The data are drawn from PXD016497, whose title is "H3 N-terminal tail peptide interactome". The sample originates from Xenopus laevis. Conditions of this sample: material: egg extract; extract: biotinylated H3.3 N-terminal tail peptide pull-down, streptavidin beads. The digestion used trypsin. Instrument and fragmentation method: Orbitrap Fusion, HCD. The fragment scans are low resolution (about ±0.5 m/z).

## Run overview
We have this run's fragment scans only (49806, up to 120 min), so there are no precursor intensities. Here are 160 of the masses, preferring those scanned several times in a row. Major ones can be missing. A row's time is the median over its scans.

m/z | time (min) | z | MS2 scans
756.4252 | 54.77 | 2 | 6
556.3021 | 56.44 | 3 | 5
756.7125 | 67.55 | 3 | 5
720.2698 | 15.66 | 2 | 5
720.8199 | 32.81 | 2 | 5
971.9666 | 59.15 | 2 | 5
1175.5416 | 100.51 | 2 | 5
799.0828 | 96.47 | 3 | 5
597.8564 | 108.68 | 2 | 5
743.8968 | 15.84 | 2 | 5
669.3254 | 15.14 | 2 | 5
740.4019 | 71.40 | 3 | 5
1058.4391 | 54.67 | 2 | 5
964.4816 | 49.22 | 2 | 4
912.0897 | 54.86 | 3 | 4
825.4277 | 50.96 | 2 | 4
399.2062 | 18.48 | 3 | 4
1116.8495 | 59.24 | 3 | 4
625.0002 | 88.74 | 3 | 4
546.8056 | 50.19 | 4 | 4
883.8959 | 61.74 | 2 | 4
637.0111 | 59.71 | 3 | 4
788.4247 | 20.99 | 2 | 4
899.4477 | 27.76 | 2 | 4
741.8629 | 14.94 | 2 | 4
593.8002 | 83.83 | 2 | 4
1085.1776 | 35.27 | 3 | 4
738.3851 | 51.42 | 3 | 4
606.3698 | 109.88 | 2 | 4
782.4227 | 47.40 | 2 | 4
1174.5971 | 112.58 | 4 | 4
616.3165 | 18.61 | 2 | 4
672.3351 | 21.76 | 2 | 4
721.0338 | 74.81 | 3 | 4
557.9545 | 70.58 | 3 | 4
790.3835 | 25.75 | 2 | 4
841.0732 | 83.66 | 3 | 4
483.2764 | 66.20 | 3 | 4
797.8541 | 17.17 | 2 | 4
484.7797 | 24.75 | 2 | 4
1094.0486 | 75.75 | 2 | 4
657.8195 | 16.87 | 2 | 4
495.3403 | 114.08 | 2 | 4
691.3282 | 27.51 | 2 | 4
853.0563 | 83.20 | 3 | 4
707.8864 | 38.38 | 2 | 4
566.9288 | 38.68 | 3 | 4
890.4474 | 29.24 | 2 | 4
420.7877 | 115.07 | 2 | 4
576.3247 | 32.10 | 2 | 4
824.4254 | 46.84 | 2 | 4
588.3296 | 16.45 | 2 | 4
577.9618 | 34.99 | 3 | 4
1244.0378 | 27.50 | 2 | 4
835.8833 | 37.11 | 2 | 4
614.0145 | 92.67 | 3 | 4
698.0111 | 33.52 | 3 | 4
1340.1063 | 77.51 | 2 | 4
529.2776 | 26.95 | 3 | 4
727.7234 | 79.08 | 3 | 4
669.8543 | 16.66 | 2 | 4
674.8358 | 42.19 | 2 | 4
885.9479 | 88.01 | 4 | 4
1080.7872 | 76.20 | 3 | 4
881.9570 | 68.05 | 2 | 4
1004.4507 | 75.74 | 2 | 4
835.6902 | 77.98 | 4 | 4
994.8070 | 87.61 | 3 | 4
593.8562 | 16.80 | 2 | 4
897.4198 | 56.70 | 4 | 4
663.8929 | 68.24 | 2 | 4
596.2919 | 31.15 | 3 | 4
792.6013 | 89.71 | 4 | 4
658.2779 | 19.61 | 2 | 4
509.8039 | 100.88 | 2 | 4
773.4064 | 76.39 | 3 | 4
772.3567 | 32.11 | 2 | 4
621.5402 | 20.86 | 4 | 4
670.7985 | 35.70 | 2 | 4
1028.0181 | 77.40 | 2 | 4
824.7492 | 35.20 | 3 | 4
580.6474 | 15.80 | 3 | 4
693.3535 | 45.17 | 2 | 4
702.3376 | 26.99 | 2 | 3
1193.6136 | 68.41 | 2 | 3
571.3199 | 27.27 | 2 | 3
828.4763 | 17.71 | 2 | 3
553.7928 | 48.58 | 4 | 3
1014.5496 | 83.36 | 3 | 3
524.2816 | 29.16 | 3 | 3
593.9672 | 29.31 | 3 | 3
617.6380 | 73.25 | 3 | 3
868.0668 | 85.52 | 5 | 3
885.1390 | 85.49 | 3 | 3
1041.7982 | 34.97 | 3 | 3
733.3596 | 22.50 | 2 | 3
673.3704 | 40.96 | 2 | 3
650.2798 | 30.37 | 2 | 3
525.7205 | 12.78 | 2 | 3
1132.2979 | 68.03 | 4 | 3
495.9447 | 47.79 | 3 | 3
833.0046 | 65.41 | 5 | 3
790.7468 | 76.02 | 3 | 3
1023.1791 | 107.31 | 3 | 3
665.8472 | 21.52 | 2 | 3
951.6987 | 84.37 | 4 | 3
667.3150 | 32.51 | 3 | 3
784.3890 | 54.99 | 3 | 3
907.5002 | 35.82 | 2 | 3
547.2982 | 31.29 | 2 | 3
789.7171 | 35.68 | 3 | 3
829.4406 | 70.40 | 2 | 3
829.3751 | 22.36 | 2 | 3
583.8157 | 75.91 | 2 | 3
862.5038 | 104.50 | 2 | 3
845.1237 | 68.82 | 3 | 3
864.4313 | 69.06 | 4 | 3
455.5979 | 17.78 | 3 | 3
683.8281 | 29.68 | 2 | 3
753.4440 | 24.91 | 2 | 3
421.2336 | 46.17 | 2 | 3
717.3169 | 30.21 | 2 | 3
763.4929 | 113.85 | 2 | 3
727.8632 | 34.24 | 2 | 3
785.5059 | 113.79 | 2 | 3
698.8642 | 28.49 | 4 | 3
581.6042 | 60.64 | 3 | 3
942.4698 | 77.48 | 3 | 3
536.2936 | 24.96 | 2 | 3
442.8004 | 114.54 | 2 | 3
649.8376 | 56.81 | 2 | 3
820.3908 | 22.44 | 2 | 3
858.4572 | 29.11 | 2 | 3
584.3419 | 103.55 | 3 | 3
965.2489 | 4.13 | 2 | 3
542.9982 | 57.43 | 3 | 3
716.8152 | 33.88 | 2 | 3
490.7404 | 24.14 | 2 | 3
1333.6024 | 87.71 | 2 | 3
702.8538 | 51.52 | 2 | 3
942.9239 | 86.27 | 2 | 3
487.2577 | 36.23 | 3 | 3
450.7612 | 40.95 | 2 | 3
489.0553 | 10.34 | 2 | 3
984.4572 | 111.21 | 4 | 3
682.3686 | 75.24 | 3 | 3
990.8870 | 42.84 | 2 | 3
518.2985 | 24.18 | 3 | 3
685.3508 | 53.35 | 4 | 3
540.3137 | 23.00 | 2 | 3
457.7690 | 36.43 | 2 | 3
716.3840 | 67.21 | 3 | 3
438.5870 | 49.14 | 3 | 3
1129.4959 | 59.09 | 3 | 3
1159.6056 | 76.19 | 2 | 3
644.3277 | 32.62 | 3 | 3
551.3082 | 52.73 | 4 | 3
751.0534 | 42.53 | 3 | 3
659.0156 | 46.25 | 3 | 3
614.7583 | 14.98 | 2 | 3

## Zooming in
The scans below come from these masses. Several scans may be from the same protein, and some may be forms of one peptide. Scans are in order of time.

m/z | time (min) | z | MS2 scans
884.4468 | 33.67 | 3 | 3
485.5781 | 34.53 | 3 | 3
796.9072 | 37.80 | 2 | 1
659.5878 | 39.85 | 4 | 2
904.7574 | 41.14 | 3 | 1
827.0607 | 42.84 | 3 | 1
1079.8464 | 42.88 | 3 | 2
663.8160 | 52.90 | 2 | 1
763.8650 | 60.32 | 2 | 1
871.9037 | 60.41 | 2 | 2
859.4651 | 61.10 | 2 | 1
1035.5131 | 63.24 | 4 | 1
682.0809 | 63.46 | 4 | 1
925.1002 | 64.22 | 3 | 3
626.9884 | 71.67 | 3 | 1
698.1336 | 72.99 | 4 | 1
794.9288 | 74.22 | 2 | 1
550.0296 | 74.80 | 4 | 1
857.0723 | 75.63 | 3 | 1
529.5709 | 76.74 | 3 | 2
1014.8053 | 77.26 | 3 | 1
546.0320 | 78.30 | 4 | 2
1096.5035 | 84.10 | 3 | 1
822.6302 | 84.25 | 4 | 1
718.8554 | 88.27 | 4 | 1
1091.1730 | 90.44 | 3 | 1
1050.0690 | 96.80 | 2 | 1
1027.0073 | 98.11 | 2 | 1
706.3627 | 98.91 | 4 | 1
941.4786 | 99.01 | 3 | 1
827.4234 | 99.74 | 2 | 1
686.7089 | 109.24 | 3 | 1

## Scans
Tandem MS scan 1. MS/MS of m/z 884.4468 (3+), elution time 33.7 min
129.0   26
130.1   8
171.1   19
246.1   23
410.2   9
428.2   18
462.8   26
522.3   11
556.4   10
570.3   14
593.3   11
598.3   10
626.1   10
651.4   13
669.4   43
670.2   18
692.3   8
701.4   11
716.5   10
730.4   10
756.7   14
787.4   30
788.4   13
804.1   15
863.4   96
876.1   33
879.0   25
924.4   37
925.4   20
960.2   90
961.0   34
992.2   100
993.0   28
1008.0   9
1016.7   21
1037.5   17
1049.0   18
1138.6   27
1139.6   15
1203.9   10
Assignments:
mz,ion
246.1,y2
522.3,y4
593.3,y5
730.4,y6
787.4,y7
924.4,y8
462.8,y8^2
1037.5,y9
1138.6,y10
992.2,y17^2
804.1,y21^3
171.1,b2
428.2,b5
556.4,b6
669.4,b7
1203.9,b22^2
410.2,b5-H2O
651.4,b7-H2O
692.3,b13-NH3^2 or b13-H2O^2
670.2,b7 M+1
788.4,y7 M+1
925.4,y8 M+1
1139.6,y10 M+1
Best candidate: VAAGEKIPM(ox)TQEEITLHGHAFEAR (confidence 0.99)

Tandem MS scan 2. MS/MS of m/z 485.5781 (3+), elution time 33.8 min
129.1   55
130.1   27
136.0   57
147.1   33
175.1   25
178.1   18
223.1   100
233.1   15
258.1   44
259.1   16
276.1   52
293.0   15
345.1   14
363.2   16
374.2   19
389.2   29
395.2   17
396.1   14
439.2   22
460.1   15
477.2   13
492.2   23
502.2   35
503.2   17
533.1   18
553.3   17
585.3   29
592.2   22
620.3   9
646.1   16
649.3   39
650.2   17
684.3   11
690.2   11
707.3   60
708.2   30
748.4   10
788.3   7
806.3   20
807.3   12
Assignments:
mz,ion
147.1,y1
276.1,y2
389.2,y3
502.2,y4
649.3,y5
748.4,y6
620.3,y10^2
363.2,b3
592.2,b5
707.3,b6
806.3,b7
129.1,y1-H2O
258.1,y2-H2O
460.1,b4-NH3
788.3,b7-H2O
345.1,b6-H2O^2 or b3-H2O
477.2,b4 or b8^2
650.2,y5 M+1
708.2,b6 M+1
807.3,b7 M+1
Best candidate: KSFNDDVM(ox)LIEK (confidence 0.99)

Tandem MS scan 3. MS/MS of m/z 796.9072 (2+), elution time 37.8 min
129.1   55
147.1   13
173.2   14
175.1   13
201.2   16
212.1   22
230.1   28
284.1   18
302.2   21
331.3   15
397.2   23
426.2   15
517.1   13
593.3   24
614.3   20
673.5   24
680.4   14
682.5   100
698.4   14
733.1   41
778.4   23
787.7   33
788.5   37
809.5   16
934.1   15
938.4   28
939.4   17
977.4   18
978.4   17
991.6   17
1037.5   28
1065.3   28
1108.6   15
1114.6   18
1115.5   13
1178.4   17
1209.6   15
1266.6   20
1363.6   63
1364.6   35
Assignments:
mz,ion
175.1,y1
331.3,y3
517.1,y4
680.4,y5
809.5,y6
938.4,y7
1037.5,y8
1108.6,y9
1209.6,y10
1266.6,y11
1363.6,y12
682.5,y12^2
733.1,y13^2
230.1,b2
673.5,y12-H2O^2
212.1,b2-H2O
787.7,parent-H2O^2
939.4,y7 M+1
1364.6,y12 M+1
Best candidate: KTPGTAVEEYWVGR (confidence 0.99)

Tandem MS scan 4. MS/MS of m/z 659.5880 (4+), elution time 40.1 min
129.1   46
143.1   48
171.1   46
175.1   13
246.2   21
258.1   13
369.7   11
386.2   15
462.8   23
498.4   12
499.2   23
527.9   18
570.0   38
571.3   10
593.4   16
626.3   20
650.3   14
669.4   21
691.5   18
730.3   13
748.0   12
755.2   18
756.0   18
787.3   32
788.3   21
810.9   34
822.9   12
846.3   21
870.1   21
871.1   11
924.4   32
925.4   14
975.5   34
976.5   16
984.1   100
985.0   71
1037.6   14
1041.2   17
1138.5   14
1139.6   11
Relative to scan 1, the neutral mass is about 16.00 Da lighter. Recurring here: that scan's y2, y5, y6, y7, y8, y8^2, y9 and y10. Moved by the same mass, divided by the ion's charge: scan 1's y17^2 to 984.1.
Assignments:
mz,ion
175.1,y1
246.2,y2
593.4,y5
730.3,y6
787.3,y7
924.4,y8
462.8,y8^2
1037.6,y9
1138.5,y10
570.0,y10^2
626.3,y11^2
755.2,y13^2
870.1,y15^2
984.1,y17^2
846.3,y23^3
171.1,b2
669.4,b7
143.1,a2
925.4,y8 M+1
1139.6,y10 M+1
Best candidate: VAAGEKIPMTQEEITLHGHAFEAR (confidence 0.99)

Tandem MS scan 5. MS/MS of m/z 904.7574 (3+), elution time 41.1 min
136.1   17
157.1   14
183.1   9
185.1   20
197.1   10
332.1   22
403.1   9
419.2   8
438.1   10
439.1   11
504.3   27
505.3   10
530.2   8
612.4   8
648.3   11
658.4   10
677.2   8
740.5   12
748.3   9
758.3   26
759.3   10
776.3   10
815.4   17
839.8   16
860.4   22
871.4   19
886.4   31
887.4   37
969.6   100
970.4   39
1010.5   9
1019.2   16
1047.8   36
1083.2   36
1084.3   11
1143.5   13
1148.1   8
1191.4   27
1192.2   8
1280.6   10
Assignments:
mz,ion
871.4,y15^2
969.6,y17^2
1019.2,y18^2
1047.8,y19^2
1083.2,y20^2
1191.4,y22^2
185.1,b2
332.1,b3
419.2,b4
530.2,b5-H2O
157.1,a2
648.3,a7
1010.5,y18-NH3^2 or y18-H2O^2
136.1,immonium Y
Best candidate: AIM(ox)SEAGVPVIEGYHGDDQSDQHLK (confidence 0.90)

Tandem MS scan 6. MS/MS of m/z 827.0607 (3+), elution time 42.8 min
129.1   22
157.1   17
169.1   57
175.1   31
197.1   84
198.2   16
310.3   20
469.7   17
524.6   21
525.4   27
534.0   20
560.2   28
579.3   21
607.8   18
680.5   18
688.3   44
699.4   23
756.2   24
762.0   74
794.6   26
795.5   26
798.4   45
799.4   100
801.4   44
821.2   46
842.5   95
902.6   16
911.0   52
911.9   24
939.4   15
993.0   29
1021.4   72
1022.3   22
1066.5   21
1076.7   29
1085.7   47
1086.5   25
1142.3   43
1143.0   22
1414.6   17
Assignments:
mz,ion
175.1,y1
560.2,y5
688.3,y6
801.4,y7
469.7,y8^2
1066.5,y9
534.0,y9^2
842.5,y15^2
911.0,y16^2
607.8,y16^3
1021.4,y18^2
1085.7,y19^2
1142.3,y20^2
762.0,y20^3
794.6,y21^3
197.1,b2
310.3,b3
157.1,y1-H2O
169.1,a2
821.2,parent-H2O^3
Best candidate: PVIEGYHGDDQSDQHLKEQAGR (confidence 0.99)

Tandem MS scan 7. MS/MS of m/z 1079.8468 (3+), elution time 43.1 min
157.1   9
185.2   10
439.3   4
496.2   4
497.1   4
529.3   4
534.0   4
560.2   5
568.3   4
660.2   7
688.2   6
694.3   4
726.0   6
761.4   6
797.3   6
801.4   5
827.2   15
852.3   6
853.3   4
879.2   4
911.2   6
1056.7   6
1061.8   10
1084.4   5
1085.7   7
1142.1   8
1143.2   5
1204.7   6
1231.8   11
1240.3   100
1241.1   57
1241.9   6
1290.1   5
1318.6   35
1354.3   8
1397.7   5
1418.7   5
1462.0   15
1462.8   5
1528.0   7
Relative to scan 6, the neutral mass is about 758.36 Da heavier. Recurring here: that scan's y5, y6, y7, y9^2, y16^2, y19^2 and y20^2.
Assignments:
mz,ion
560.2,y5
688.2,y6
801.4,y7
534.0,y9^2
911.2,y16^2
1085.7,y19^2
1142.1,y20^2
1240.3,y22^2
827.2,y22^3
879.2,y24^3
1462.0,y27^2
185.2,b2
660.2,b7
1231.8,y22-NH3^2
797.3,b16-H2O^2
157.1,a2 or y1-H2O
Best candidate: AIMSEAGVPVIEGYHGDDQSDQHLKEQAGR (confidence 0.90)

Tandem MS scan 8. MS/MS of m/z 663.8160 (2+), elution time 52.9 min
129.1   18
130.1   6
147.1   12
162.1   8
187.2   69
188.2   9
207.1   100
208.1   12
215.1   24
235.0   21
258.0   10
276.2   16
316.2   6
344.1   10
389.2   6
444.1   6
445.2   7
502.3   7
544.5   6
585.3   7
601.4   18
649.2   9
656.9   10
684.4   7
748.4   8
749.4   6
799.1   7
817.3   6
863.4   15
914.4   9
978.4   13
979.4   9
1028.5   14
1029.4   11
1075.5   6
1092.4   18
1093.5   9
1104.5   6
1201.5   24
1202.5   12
Relative to scan 2, this peptide measures about 128.10 Da lighter. Shared peaks include that scan's y1, y2, y3, y4, y5 and y6. Shifted by that mass: that scan's b3 to 235.0 (b2 here).
Assignments:
mz,ion
147.1,y1
276.2,y2
389.2,y3
502.3,y4
649.2,y5
748.4,y6
863.4,y7
978.4,y8
1092.4,y9
235.0,b2
129.1,y1-H2O
258.0,y2-H2O
316.2,y5-H2O^2
1075.5,y9-NH3
207.1,a2
979.4,y8 M+1
1093.5,y9 M+1
Best candidate: SFNDDVM(ox)LIEK (confidence 0.99)

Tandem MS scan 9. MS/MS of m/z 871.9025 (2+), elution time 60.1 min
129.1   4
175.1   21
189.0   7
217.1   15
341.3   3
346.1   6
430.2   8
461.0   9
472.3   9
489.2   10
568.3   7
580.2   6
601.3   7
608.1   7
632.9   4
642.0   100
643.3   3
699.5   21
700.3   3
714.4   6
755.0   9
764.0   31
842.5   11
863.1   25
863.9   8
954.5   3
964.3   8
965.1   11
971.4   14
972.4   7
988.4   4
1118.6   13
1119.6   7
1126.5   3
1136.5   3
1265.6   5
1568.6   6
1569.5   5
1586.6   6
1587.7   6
Assignments:
mz,ion
175.1,y1
489.2,y4
430.2,y7^2
988.4,y8
568.3,y9^2
642.0,y10^2
699.5,y11^2
764.0,y12^2
217.1,b2
346.1,b3
461.0,b4
608.1,b5
1568.6,b13
472.3,y4-NH3
601.3,y5-NH3
714.4,y6-NH3
842.5,y7-NH3
971.4,y8-NH3
1118.6,y9-NH3
1265.6,y10-NH3
632.9,y10-H2O^2
755.0,y12-H2O^2
189.0,a2
580.2,a5
863.1,parent-H2O^2
972.4,y8-NH3 M+1
1119.6,y9-NH3 M+1
1569.5,b13 M+1
Best candidate: SEEDFFEQLESARR (confidence 0.99)

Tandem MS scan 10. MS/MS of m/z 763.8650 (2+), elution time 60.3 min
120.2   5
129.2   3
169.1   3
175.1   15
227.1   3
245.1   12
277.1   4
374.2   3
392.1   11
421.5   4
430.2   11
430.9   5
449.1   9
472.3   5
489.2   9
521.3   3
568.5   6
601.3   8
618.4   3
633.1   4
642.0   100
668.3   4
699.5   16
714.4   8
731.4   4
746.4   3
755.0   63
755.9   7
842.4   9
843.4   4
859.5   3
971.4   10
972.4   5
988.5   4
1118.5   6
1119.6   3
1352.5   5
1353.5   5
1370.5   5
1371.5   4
Compared with scan 9, the neutral mass is about 216.08 Da lighter. Recurring here: that scan's y1, y4, y7^2, y8, y9^2, y10^2 and y11^2. Moved by the same mass: scan 9's b4 to 245.1 (b2 here), b5 to 392.1 (b3 here), b13 to 1352.5 (b11 here).
Assignments:
mz,ion
175.1,y1
489.2,y4
618.4,y5
731.4,y6
859.5,y7
430.2,y7^2
988.5,y8
568.5,y9^2
642.0,y10^2
699.5,y11^2
245.1,b2
392.1,b3
668.3,b5
1352.5,b11
472.3,y4-NH3
601.3,y5-NH3
714.4,y6-NH3
842.4,y7-NH3
971.4,y8-NH3
1118.5,y9-NH3
227.1,b2-H2O
374.2,b3-H2O
521.3,b4-H2O
755.0,parent-H2O^2
120.2,immonium F
843.4,y7-NH3 M+1
972.4,y8-NH3 M+1
1119.6,y9-NH3 M+1
1353.5,b11 M+1
Best candidate: EDFFEQLESARR (confidence 0.99)

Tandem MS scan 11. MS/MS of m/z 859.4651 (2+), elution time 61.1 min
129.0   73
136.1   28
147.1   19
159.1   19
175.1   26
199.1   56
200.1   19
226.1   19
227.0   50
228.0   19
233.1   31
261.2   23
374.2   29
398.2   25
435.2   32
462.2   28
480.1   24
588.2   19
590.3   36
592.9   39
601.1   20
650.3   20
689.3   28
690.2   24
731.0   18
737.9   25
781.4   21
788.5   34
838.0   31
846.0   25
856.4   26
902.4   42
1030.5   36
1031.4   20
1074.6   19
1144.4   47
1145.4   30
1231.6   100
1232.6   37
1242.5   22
Assignments:
mz,ion
175.1,y1
462.2,y4
590.3,y5
689.3,y6
788.5,y7
902.4,y8
1030.5,y9
1144.4,y10
1231.6,y11
227.0,b2
374.2,b3
199.1,a2
1031.4,y9 M+1
1145.4,y10 M+1
1232.6,y11 M+1
Best candidate: LIFLSNQNVVQSEAR (confidence 0.99)

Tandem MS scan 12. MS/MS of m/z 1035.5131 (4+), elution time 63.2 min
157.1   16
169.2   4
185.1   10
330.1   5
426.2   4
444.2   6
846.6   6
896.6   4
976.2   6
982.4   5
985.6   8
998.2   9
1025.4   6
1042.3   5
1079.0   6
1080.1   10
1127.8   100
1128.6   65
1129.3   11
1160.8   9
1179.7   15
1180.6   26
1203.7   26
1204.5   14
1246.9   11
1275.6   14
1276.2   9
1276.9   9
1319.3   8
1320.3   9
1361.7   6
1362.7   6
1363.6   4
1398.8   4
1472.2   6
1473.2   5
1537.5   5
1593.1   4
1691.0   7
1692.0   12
Relative to scan 7, the neutral mass is about 901.50 Da heavier. Shared peaks include scan 7's b2. Moved by the same mass, divided by the ion's charge: scan 7's y16^2 to 1361.7 (y24^2 here), y20^2 to 1593.1 (y28^2 here), y22^2 to 1691.0 (y30^2 here), y22^3 to 1127.8 (y30^3 here).
Assignments:
mz,ion
1042.3,y18^2
1361.7,y24^2
1472.2,y26^2
1593.1,y28^2
1691.0,y30^2
1127.8,y30^3
1160.8,y31^3
1203.7,y33^3
1319.3,y36^3
185.1,b2
985.6,b19^2
1180.6,b12-NH3
157.1,a2
1179.7,y32^3 or b12-H2O
1275.6,b24^2 or y35^3
Best candidate: AIMSEAGVPVIEGYHGDDQSDQHLKEQAGRIGYPVMIK (confidence 0.90)

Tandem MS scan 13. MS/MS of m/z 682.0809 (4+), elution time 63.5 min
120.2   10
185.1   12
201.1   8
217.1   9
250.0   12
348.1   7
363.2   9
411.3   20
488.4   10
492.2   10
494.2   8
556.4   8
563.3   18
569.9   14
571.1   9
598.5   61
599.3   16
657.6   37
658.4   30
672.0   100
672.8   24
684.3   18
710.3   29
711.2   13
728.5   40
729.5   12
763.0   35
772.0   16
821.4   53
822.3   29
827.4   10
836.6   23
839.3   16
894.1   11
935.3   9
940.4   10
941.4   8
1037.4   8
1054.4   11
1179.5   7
Assignments:
mz,ion
250.0,y2
363.2,y3
492.2,y4
563.3,y5
710.3,y6
839.3,y7
940.4,y8
1054.4,y9
684.3,b7
821.4,b8
411.3,b8^2
488.4,b10^2
569.9,b11^2
598.5,b12^2
672.0,b13^2
728.5,b14^2
772.0,b15^2
836.6,b16^2
1037.4,y9-NH3
763.0,b15-H2O^2
827.4,b16-H2O^2
120.2,immonium F
711.2,y6 M+1
Best candidate: RSGAQAIHPGYGFLSENTEFAELCK (confidence 0.99)

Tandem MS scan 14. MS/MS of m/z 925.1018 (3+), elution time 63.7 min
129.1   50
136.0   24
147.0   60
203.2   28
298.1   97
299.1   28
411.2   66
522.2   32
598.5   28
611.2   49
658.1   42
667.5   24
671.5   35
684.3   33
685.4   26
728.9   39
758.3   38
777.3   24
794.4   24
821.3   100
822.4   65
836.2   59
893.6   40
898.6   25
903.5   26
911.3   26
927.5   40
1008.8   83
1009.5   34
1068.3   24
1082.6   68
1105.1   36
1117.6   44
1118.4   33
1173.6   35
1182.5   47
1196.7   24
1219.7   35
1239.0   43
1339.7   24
Compared with scan 13, this peptide measures about 47.99 Da heavier. The peaks in common include that scan's b7, b8, b12^2 and b16^2. Shifted by that mass: that scan's y2 to 298.1, y5 to 611.2, y6 to 758.3.
Assignments:
mz,ion
147.0,y1
298.1,y2
611.2,y5
758.3,y6
684.3,b7
821.3,b8
598.5,b12^2
836.2,b16^2
893.6,b17^2
1008.8,b19^2
1117.6,b21^2
1182.5,b22^2
1239.0,b23^2
129.1,a1 or y1-H2O
411.2,y3 or b8^2
136.0,immonium Y
822.4,b8 M+1
Best candidate: RSGAQAIHPGYGFLSENTEFAELC(triox)K (confidence 0.85) / none of these (confidence 0.15)

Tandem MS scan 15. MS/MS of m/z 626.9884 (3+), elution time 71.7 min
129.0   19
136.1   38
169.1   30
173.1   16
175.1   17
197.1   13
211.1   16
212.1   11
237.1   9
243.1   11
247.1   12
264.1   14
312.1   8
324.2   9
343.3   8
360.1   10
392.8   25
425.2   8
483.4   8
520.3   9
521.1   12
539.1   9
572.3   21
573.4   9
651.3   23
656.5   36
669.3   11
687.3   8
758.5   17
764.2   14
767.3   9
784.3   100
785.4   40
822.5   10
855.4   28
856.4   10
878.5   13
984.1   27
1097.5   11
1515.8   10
Assignments:
mz,ion
175.1,y1
312.1,y2
425.2,y3
572.3,y4
687.3,y5
392.8,y6^2
855.4,y7
1097.5,y9
669.3,b5
767.3,y6-NH3
483.4,y8-H2O^2
651.3,b5-H2O
878.5,b7-H2O
264.1,a2
539.1,b4-NH3 or b9-H2O^2
784.3,y6 or b13^2
136.1,immonium Y
573.4,y4 M+1
856.4,y7 M+1
Best candidate: QYYTLLNQAPDFLHR (confidence 0.99)

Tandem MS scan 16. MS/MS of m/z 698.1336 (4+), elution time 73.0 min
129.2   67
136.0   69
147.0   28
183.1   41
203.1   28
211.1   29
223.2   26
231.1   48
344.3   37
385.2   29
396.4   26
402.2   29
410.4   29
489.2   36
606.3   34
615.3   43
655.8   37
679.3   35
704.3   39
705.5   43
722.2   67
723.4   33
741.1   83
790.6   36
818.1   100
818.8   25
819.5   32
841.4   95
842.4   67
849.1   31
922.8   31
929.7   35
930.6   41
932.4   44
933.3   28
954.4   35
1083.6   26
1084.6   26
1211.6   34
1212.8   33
Assignments:
mz,ion
402.2,y3
615.3,y5
841.4,y7
954.4,y8
1083.6,y9
1211.6,y10
705.5,y12^2
741.1,y13^2
790.6,y14^2
929.7,y16^2
722.2,b6
819.5,b7
410.4,b7^2
932.4,b8
385.2,y3-NH3
704.3,b6-H2O
223.2,a2
136.0,immonium Y
842.4,y7 M+1
933.3,b8 M+1
Best candidate: SYKETIPIYDVAVVKELPENVVQR (confidence 0.99)

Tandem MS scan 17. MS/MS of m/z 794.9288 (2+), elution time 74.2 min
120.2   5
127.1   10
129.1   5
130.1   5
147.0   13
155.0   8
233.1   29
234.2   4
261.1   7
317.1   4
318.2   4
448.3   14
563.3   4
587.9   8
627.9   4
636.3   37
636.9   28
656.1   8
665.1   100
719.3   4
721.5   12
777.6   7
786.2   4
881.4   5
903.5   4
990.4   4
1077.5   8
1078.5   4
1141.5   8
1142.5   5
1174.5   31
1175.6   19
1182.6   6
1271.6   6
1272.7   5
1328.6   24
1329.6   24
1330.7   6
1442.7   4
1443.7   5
Assignments:
mz,ion
147.0,y1
317.1,y3
448.3,y4
563.3,y5
719.3,y6
903.5,y8
990.4,y9
1077.5,y10
1174.5,y11
587.9,y11^2
1271.6,y12
636.3,y12^2
1328.6,y13
665.1,y13^2
721.5,y14^2
261.1,b2
318.2,b3
1141.5,b11
1329.6,b13
1442.7,b14
129.1,y1-H2O
130.1,y1-NH3
233.1,a2
1078.5,y10 M+1
1142.5,b11 M+1
1175.6,y11 M+1
1330.7,b13 M+1
Best candidate: FIGPPSSAIRDMGIK (confidence 0.99)

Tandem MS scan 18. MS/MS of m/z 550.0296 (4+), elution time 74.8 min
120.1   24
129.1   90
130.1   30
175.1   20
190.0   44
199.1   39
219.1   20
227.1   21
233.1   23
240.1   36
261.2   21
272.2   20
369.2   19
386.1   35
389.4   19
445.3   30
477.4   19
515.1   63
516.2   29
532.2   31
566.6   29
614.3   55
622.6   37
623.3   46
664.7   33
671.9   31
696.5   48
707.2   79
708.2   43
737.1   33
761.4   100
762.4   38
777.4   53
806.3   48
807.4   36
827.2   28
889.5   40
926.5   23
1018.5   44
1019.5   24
Relative to scan 2, the neutral mass is about 742.38 Da heavier. Shared peaks include scan 2's b6 and b7. Moved by the same mass: scan 2's y1 to 889.5 (y7 here), y2 to 1018.5 (y8 here).
Assignments:
mz,ion
175.1,y1
272.2,y2
386.1,y3
515.1,y4
614.3,y5
761.4,y6
889.5,y7
445.3,y7^2
1018.5,y8
566.6,y9^2
623.3,y10^2
696.5,y11^2
707.2,b6
806.3,b7
477.4,b8^2
369.2,y3-NH3
120.1,immonium F
516.2,y4 M+1
708.2,b6 M+1
762.4,y6 M+1
1019.5,y8 M+1
Best candidate: KSFNDDVM(ox)LIEKFVENPR (confidence 0.99)

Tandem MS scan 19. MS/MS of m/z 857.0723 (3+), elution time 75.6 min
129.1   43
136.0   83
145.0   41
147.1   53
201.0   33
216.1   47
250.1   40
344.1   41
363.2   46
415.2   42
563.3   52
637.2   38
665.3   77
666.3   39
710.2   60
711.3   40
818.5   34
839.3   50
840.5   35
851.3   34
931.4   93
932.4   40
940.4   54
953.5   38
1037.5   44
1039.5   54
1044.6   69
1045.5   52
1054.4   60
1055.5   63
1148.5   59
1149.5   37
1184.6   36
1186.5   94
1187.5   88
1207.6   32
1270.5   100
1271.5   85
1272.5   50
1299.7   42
Against scan 13, the neutral mass is about 156.10 Da lighter. The peaks in common include that scan's y2, y3, y5, y6, y7, y8 and y9. Moved by the same mass: scan 13's b8 to 665.3 (b7 here).
Assignments:
mz,ion
147.1,y1
250.1,y2
363.2,y3
563.3,y5
710.2,y6
839.3,y7
940.4,y8
1054.4,y9
1270.5,y11
145.0,b2
216.1,b3
344.1,b4
415.2,b5
665.3,b7
1186.5,b12
1299.7,b13
129.1,y1-H2O
1039.5,b11 or b20^2
851.3,parent-H2O^3
136.0,immonium Y
666.3,b7 M+1
1187.5,b12 M+1
1271.5,y11 M+1
Best candidate: SGAQAIHPGYGFLSENTEFAELCK (confidence 0.99)

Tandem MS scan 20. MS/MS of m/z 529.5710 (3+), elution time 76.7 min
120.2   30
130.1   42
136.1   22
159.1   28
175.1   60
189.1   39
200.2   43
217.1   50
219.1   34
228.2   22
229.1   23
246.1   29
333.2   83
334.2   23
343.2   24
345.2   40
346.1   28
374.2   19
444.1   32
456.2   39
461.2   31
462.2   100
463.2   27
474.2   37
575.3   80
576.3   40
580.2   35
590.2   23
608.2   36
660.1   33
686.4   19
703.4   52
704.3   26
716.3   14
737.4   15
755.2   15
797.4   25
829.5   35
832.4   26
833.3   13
Against scan 9, the neutral mass is about 156.10 Da lighter. The peaks in common include scan 9's b2, b4, b5 and y1. Shifted by that mass: scan 9's y4 to 333.2 (y3 here), y8 to 832.4 (y7 here).
Assignments:
mz,ion
175.1,y1
246.1,y2
333.2,y3
462.2,y4
575.3,y5
703.4,y6
832.4,y7
217.1,b2
461.2,b4
608.2,b5
755.2,b6
228.2,y2-H2O
229.1,y2-NH3
343.2,y6-H2O^2
590.2,b5-H2O
189.1,a2
120.2,immonium F
463.2,y4 M+1
576.3,y5 M+1
704.3,y6 M+1
833.3,y7 M+1
Best candidate: SEEDFFEQLESAR (confidence 0.99)

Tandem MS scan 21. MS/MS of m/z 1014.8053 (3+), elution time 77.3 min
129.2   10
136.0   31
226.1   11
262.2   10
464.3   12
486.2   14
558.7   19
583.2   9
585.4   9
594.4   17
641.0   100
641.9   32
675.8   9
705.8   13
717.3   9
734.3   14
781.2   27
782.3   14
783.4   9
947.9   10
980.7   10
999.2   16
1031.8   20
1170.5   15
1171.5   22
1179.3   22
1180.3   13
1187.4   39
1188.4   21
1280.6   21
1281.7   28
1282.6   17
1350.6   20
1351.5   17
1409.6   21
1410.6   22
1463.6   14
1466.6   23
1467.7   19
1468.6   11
Assignments:
mz,ion
262.2,y2
464.3,y4
1170.5,y10
1409.6,y13
705.8,y13^2
1466.6,y14
734.3,y14^2
583.2,b5
558.7,b10^2
1187.4,b11
594.4,b11^2
1350.6,b12
675.8,b12^2
1463.6,b13
980.7,b19^2
136.0,immonium Y
1188.4,b11 M+1
1351.5,b12 M+1
1410.6,y13 M+1
1467.7,y14 M+1
Best candidate: NTMHVSMADEAYLIGPAASQQSYLAMDK (confidence 0.90)

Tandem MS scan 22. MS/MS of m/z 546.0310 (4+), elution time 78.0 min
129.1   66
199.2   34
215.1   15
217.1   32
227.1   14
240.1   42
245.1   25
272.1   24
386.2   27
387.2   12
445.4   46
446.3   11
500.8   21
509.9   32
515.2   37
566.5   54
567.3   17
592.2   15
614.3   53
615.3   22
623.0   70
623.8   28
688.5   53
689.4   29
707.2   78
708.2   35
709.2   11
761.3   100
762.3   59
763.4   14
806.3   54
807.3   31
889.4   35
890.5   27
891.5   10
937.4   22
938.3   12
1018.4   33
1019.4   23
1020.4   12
Relative to scan 18, the neutral mass is about 15.99 Da lighter. Shared peaks include that scan's y4, y5, y6, y7, y7^2, y8, y9^2 and y10^2. Moved by the same mass, divided by the ion's charge: scan 18's y11^2 to 688.5.
Assignments:
mz,ion
272.1,y2
386.2,y3
515.2,y4
614.3,y5
761.3,y6
889.4,y7
445.4,y7^2
1018.4,y8
509.9,y8^2
566.5,y9^2
623.0,y10^2
688.5,y11^2
592.2,b5
707.2,b6
806.3,b7
937.4,b8
615.3,y5 M+1
708.2,b6 M+1
762.3,y6 M+1
807.3,b7 M+1
938.3,b8 M+1
1019.4,y8 M+1
Best candidate: KSFNDDVMLIEKFVENPR (confidence 0.99)

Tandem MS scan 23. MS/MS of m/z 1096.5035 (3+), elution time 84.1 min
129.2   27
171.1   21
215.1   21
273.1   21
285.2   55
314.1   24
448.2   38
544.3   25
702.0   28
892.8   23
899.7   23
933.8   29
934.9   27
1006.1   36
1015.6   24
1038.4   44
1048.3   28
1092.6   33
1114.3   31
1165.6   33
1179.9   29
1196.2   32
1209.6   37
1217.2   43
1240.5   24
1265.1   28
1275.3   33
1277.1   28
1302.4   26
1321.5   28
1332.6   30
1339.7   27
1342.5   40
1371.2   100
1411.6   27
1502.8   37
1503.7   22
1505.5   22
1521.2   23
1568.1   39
Assignments:
mz,ion
1505.5,y11
1114.3,y17^2
1342.5,y22^2
1371.2,y23^2
171.1,b2
285.2,b3
448.2,b4
1321.5,b13
1411.6,y24-H2O^2
Best candidate: AVNYVGAGTVEFIMDSKHNFYFM(ox)EMNTR (confidence 0.65) / AVNYVGAGTVEFIMDSKHNFYFMEM(ox)NTR (confidence 0.25) / none of these (confidence 0.10)
The site of the modification is ambiguous.

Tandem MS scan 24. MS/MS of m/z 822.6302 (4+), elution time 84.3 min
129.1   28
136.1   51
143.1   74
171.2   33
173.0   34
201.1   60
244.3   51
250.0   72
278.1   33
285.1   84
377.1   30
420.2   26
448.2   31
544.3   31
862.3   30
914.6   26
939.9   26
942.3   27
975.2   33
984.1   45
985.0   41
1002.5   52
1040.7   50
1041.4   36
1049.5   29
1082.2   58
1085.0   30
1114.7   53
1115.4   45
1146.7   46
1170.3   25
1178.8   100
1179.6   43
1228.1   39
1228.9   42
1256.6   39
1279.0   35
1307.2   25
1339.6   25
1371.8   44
Assignments:
mz,ion
984.1,y15^2
1040.7,y16^2
1178.8,y18^2
1228.1,y19^2
1279.0,y20^2
1307.2,y21^2
171.2,b2
285.1,b3
448.2,b4
1082.2,b20-H2O^2
143.1,a2
420.2,a4
914.6,y23^3 or b10-H2O
136.1,immonium Y
Best candidate: AVNYVGAGTVEFIMDSKHNFYFM(ox)EMNTR (confidence 0.40) / AVNYVGAGTVEFIMDSKHNFYFMEM(ox)NTR (confidence 0.40) / AVNYVGAGTVEFIM(ox)DSKHNFYFMEMNTR (confidence 0.10)
The site of the modification is ambiguous.

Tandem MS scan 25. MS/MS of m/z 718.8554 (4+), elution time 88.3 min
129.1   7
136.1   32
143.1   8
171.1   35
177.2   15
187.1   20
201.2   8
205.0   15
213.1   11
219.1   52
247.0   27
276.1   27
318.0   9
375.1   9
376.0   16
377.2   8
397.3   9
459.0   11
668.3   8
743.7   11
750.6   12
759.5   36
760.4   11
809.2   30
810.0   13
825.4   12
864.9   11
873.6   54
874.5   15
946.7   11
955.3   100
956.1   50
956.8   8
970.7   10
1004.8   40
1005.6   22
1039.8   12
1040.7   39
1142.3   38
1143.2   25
Assignments:
mz,ion
397.3,y3
825.4,y8
759.5,y13^2
809.2,y14^2
873.6,y15^2
955.3,y16^2
1004.8,y17^2
1039.8,y18^2
1142.3,y20^2
247.0,b2
376.0,b3
129.1,y1-H2O
459.0,b4-H2O
219.1,a2
136.1,immonium Y
Best candidate: DMETIGFAVYEVPREFYGQSGVHLK (confidence 0.90)

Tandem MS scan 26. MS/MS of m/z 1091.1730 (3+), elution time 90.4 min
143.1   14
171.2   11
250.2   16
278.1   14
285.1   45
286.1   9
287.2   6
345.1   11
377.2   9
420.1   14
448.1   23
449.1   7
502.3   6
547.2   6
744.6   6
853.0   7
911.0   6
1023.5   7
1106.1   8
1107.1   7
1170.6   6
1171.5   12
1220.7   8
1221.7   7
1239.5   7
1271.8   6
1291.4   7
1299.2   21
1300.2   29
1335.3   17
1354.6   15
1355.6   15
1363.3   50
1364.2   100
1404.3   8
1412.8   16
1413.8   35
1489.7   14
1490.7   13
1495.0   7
Assignments:
mz,ion
1489.7,y11
853.0,y13^2
1106.1,y17^2
1170.6,y18^2
1299.2,y21^2
1363.3,y23^2
1412.8,y24^2
171.2,b2
285.1,b3
448.1,b4
547.2,b5
1023.5,y16-H2O^2
420.1,a4
143.1,a2 or b3^2
449.1,b4 M+1
1490.7,y11 M+1
Best candidate: AVNYVGAGTVEFIMDSKHNFYFMEMNTR (confidence 0.90)

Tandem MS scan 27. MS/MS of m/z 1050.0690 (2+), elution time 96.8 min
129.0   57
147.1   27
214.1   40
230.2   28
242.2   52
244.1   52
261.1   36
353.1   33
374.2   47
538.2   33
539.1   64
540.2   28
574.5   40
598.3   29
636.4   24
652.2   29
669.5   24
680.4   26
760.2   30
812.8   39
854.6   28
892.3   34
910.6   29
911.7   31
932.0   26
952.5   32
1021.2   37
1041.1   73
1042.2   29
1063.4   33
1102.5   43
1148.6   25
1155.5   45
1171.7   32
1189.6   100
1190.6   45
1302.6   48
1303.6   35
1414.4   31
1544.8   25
Assignments:
mz,ion
147.1,y1
261.1,y2
374.2,y3
574.5,y5
1102.5,y10
1189.6,y11
1302.6,y12
242.2,b2
669.5,b7
910.6,b9
1155.5,b12
129.0,y1-H2O
353.1,b4-NH3
538.2,b6-H2O
539.1,b6-NH3
892.3,b9-H2O
214.1,a2
652.2,b7-NH3 or y12^2
1041.1,parent-H2O^2
540.2,b6-NH3 M+1
1190.6,y11 M+1
1303.6,y12 M+1
Best candidate: QLAGADLQISASELQSILNK (confidence 0.99)

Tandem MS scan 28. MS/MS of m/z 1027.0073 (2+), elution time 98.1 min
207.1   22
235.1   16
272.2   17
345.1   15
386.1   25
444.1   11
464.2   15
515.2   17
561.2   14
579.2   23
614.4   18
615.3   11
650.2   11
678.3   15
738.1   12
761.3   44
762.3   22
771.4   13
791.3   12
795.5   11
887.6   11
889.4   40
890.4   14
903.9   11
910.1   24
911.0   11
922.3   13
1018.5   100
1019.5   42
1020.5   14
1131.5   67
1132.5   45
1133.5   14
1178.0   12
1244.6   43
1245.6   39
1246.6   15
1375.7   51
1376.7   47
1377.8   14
Relative to scan 22, the neutral mass is about 128.09 Da lighter. The peaks in common include scan 22's y2, y3, y4, y5, y6, y7 and y8. Moved by the same mass: that scan's b5 to 464.2 (b4 here), b6 to 579.2 (b5 here), b7 to 678.3 (b6 here).
Assignments:
mz,ion
272.2,y2
386.1,y3
515.2,y4
614.4,y5
761.3,y6
889.4,y7
1018.5,y8
1131.5,y9
1244.6,y10
1375.7,y11
738.1,y12^2
795.5,y13^2
910.1,y15^2
235.1,b2
464.2,b4
579.2,b5
678.3,b6
922.3,b8
561.2,b5-H2O
791.3,b7-H2O
207.1,a2
650.2,a6
762.3,y6 M+1
890.4,y7 M+1
1019.5,y8 M+1
1132.5,y9 M+1
1245.6,y10 M+1
1376.7,y11 M+1
Best candidate: SFNDDVMLIEKFVENPR (confidence 0.99)

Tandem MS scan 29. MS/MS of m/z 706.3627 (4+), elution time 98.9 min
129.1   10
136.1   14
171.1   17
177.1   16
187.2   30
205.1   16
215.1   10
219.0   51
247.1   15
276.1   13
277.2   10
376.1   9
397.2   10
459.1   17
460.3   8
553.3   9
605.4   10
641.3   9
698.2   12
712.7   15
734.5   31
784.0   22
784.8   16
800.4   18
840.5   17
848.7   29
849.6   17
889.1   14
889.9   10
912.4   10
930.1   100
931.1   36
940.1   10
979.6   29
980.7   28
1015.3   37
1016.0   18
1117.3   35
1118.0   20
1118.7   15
Assignments:
mz,ion
397.2,y3
553.3,y5
734.5,y13^2
784.0,y14^2
848.7,y15^2
930.1,y16^2
979.6,y17^2
1015.3,y18^2
1117.3,y20^2
247.1,b2
376.1,b3
129.1,y1-H2O
459.1,b4-H2O
219.0,a2
136.1,immonium Y
Best candidate: DMETIGFAVYEVPREFLGQSGVHLK (confidence 0.99)

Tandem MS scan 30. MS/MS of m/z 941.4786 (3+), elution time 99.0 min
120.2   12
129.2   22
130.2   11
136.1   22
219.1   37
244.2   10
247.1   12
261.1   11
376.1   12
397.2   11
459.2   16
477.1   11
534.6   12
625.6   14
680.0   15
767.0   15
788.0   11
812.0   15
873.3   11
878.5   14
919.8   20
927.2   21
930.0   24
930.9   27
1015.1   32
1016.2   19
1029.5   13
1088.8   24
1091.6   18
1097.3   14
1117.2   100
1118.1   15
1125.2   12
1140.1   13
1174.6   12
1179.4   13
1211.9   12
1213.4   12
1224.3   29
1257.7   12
Same neutral mass as scan 29, at another charge and at about the same time. The peaks in common include scan 29's b2, b3, y3, y16^2, y18^2 and y20^2.
Assignments:
mz,ion
397.2,y3
930.0,y16^2
1015.1,y18^2
1088.8,y19^2
1117.2,y20^2
1224.3,y22^2
247.1,b2
376.1,b3
477.1,b4
129.2,y1-H2O
459.2,b4-H2O
219.1,a2
120.2,immonium F
136.1,immonium Y
Best candidate: DMETIGFAVYEVPREFLGQSGVHLK (confidence 0.90)

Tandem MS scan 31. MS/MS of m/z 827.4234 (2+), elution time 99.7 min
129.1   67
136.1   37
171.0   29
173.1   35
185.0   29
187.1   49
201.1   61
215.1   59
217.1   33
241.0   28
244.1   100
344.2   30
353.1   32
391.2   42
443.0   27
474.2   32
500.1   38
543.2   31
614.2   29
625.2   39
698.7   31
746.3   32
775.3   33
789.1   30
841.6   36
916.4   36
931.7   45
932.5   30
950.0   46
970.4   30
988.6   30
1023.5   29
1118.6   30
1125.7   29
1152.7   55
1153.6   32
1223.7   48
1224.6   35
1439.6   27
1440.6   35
Assignments:
mz,ion
244.1,y2
391.2,y3
625.2,y5
1023.5,y9
1152.7,y10
1223.7,y11
1439.6,y13
215.1,b2
746.3,b7
129.1,y1-H2O
614.2,b6-NH3
187.1,a2
1153.6,y10 M+1
1224.6,y11 M+1
Best candidate: ITSEAEDLVASFFPK (confidence 0.99)

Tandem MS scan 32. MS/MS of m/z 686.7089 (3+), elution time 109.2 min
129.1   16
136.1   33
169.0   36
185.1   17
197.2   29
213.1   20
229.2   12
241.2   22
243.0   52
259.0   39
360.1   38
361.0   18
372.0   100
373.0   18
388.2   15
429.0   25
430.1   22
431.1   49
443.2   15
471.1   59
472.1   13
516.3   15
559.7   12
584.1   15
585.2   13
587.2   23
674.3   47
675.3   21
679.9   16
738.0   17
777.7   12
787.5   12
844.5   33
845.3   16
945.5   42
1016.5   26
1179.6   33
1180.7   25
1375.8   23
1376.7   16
Assignments:
mz,ion
388.2,y3
516.3,y4
587.2,y5
674.3,y6
787.5,y7
844.5,y8
945.5,y9
1016.5,y10
1179.6,y11
1375.8,y13
738.0,y14^2
243.0,b2
372.0,b3
471.1,b4
443.2,a4
129.1,y1-H2O or y2-H2O^2
136.1,immonium Y
373.0,b3 M+1
472.1,b4 M+1
675.3,y6 M+1
1180.7,y11 M+1
1376.7,y13 M+1
Best candidate: (ac)-AEEVIVPVYATGISAQLQK (confidence 0.99)

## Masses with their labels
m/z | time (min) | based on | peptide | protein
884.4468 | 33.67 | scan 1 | VAAGEKIPM(ox)TQEEITLHGHAFEAR | mccc1.S
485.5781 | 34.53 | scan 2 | KSFNDDVM(ox)LIEK | mccc1.S
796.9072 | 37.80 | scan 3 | KTPGTAVEEYWVGR | velo1.L
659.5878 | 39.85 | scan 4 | VAAGEKIPMTQEEITLHGHAFEAR | mccc1.S
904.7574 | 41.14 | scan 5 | AIM(ox)SEAGVPVIEGYHGDDQSDQHLK | mccc1.S
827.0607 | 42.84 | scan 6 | PVIEGYHGDDQSDQHLKEQAGR | mccc1.S
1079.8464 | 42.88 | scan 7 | AIMSEAGVPVIEGYHGDDQSDQHLKEQAGR | mccc1.S
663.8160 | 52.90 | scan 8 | SFNDDVM(ox)LIEK | mccc1.S
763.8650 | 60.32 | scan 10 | EDFFEQLESARR | mccc1.S
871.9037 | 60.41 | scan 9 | SEEDFFEQLESARR | mccc1.S
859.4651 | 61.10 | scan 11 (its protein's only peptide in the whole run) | LIFLSNQNVVQSEAR | mettl13 (rests on one peptide)
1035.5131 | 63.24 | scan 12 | AIMSEAGVPVIEGYHGDDQSDQHLKEQAGRIGYPVMIK | mccc1.S
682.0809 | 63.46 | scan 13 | RSGAQAIHPGYGFLSENTEFAELCK | mccc1.S
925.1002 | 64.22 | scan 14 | RSGAQAIHPGYGFLSENTEFAELC(triox)K | mccc1.S
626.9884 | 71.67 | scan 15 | QYYTLLNQAPDFLHR | g3bp1.S
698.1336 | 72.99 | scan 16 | SYKETIPIYDVAVVKELPENVVQR | velo1.L
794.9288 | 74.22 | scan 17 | FIGPPSSAIRDMGIK | mccc1.S
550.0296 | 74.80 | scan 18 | KSFNDDVM(ox)LIEKFVENPR | mccc1.S
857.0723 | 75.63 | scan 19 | SGAQAIHPGYGFLSENTEFAELCK | mccc1.S
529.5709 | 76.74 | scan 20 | SEEDFFEQLESAR | mccc1.S
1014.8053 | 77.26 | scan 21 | NTMHVSMADEAYLIGPAASQQSYLAMDK | mccc1.S
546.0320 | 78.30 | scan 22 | KSFNDDVMLIEKFVENPR | mccc1.S
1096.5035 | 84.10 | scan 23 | AVNYVGAGTVEFIMDSKHNFYFM(ox)EMNTR (site uncertain) | mccc1.S
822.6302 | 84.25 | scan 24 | AVNYVGAGTVEFIMDSKHNFYFM(ox)EMNTR (site uncertain) | mccc1.S
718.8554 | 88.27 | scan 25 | DMETIGFAVYEVPREFYGQSGVHLK | Calpain-1 catalytic subunit (Q6AX93)
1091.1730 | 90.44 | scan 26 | AVNYVGAGTVEFIMDSKHNFYFMEMNTR | mccc1.S
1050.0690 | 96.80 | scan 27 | QLAGADLQISASELQSILNK | Calpain-1 catalytic subunit (Q6AX93)
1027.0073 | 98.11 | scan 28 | SFNDDVMLIEKFVENPR | mccc1.S
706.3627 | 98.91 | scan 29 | DMETIGFAVYEVPREFLGQSGVHLK | a variant or close relative of Calpain-1 catalytic subunit (Q6AX93)
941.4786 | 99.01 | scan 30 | DMETIGFAVYEVPREFLGQSGVHLK | a variant or close relative of Calpain-1 catalytic subunit (Q6AX93)
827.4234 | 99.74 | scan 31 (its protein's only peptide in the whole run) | ITSEAEDLVASFFPK | psme3.S (rests on one peptide)
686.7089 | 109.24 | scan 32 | (ac)-AEEVIVPVYATGISAQLQK | Calpain-1 catalytic subunit (Q6AX93)

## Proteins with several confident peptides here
- Scans 1, 2, 4, 5, 6, 7, 8, 9, 10, 12, 13, 14, 17, 18, 19, 20, 21, 22, 23, 24, 26 and 28: 17 peptides of Methylcrotonoyl-CoA carboxylase subunit alpha, mitochondrial (mccc1.S, Q6GMB7). These scans cover residues 79-106, 113-137, 143-157, 162-199, 214-227, 231-248, 306-333 and 356-379 of its 716 residues.
- Scans 3 and 16: 2 peptides of Velo1 (velo1.L, Q7T226). These scans cover residues 222-245 and 689-702 of its 779 residues.
- Scans 25, 27, 29, 30 and 32: 4 peptides of Calpain-1 catalytic subunit (MGC81785, Q6AX93) or of its close relatives.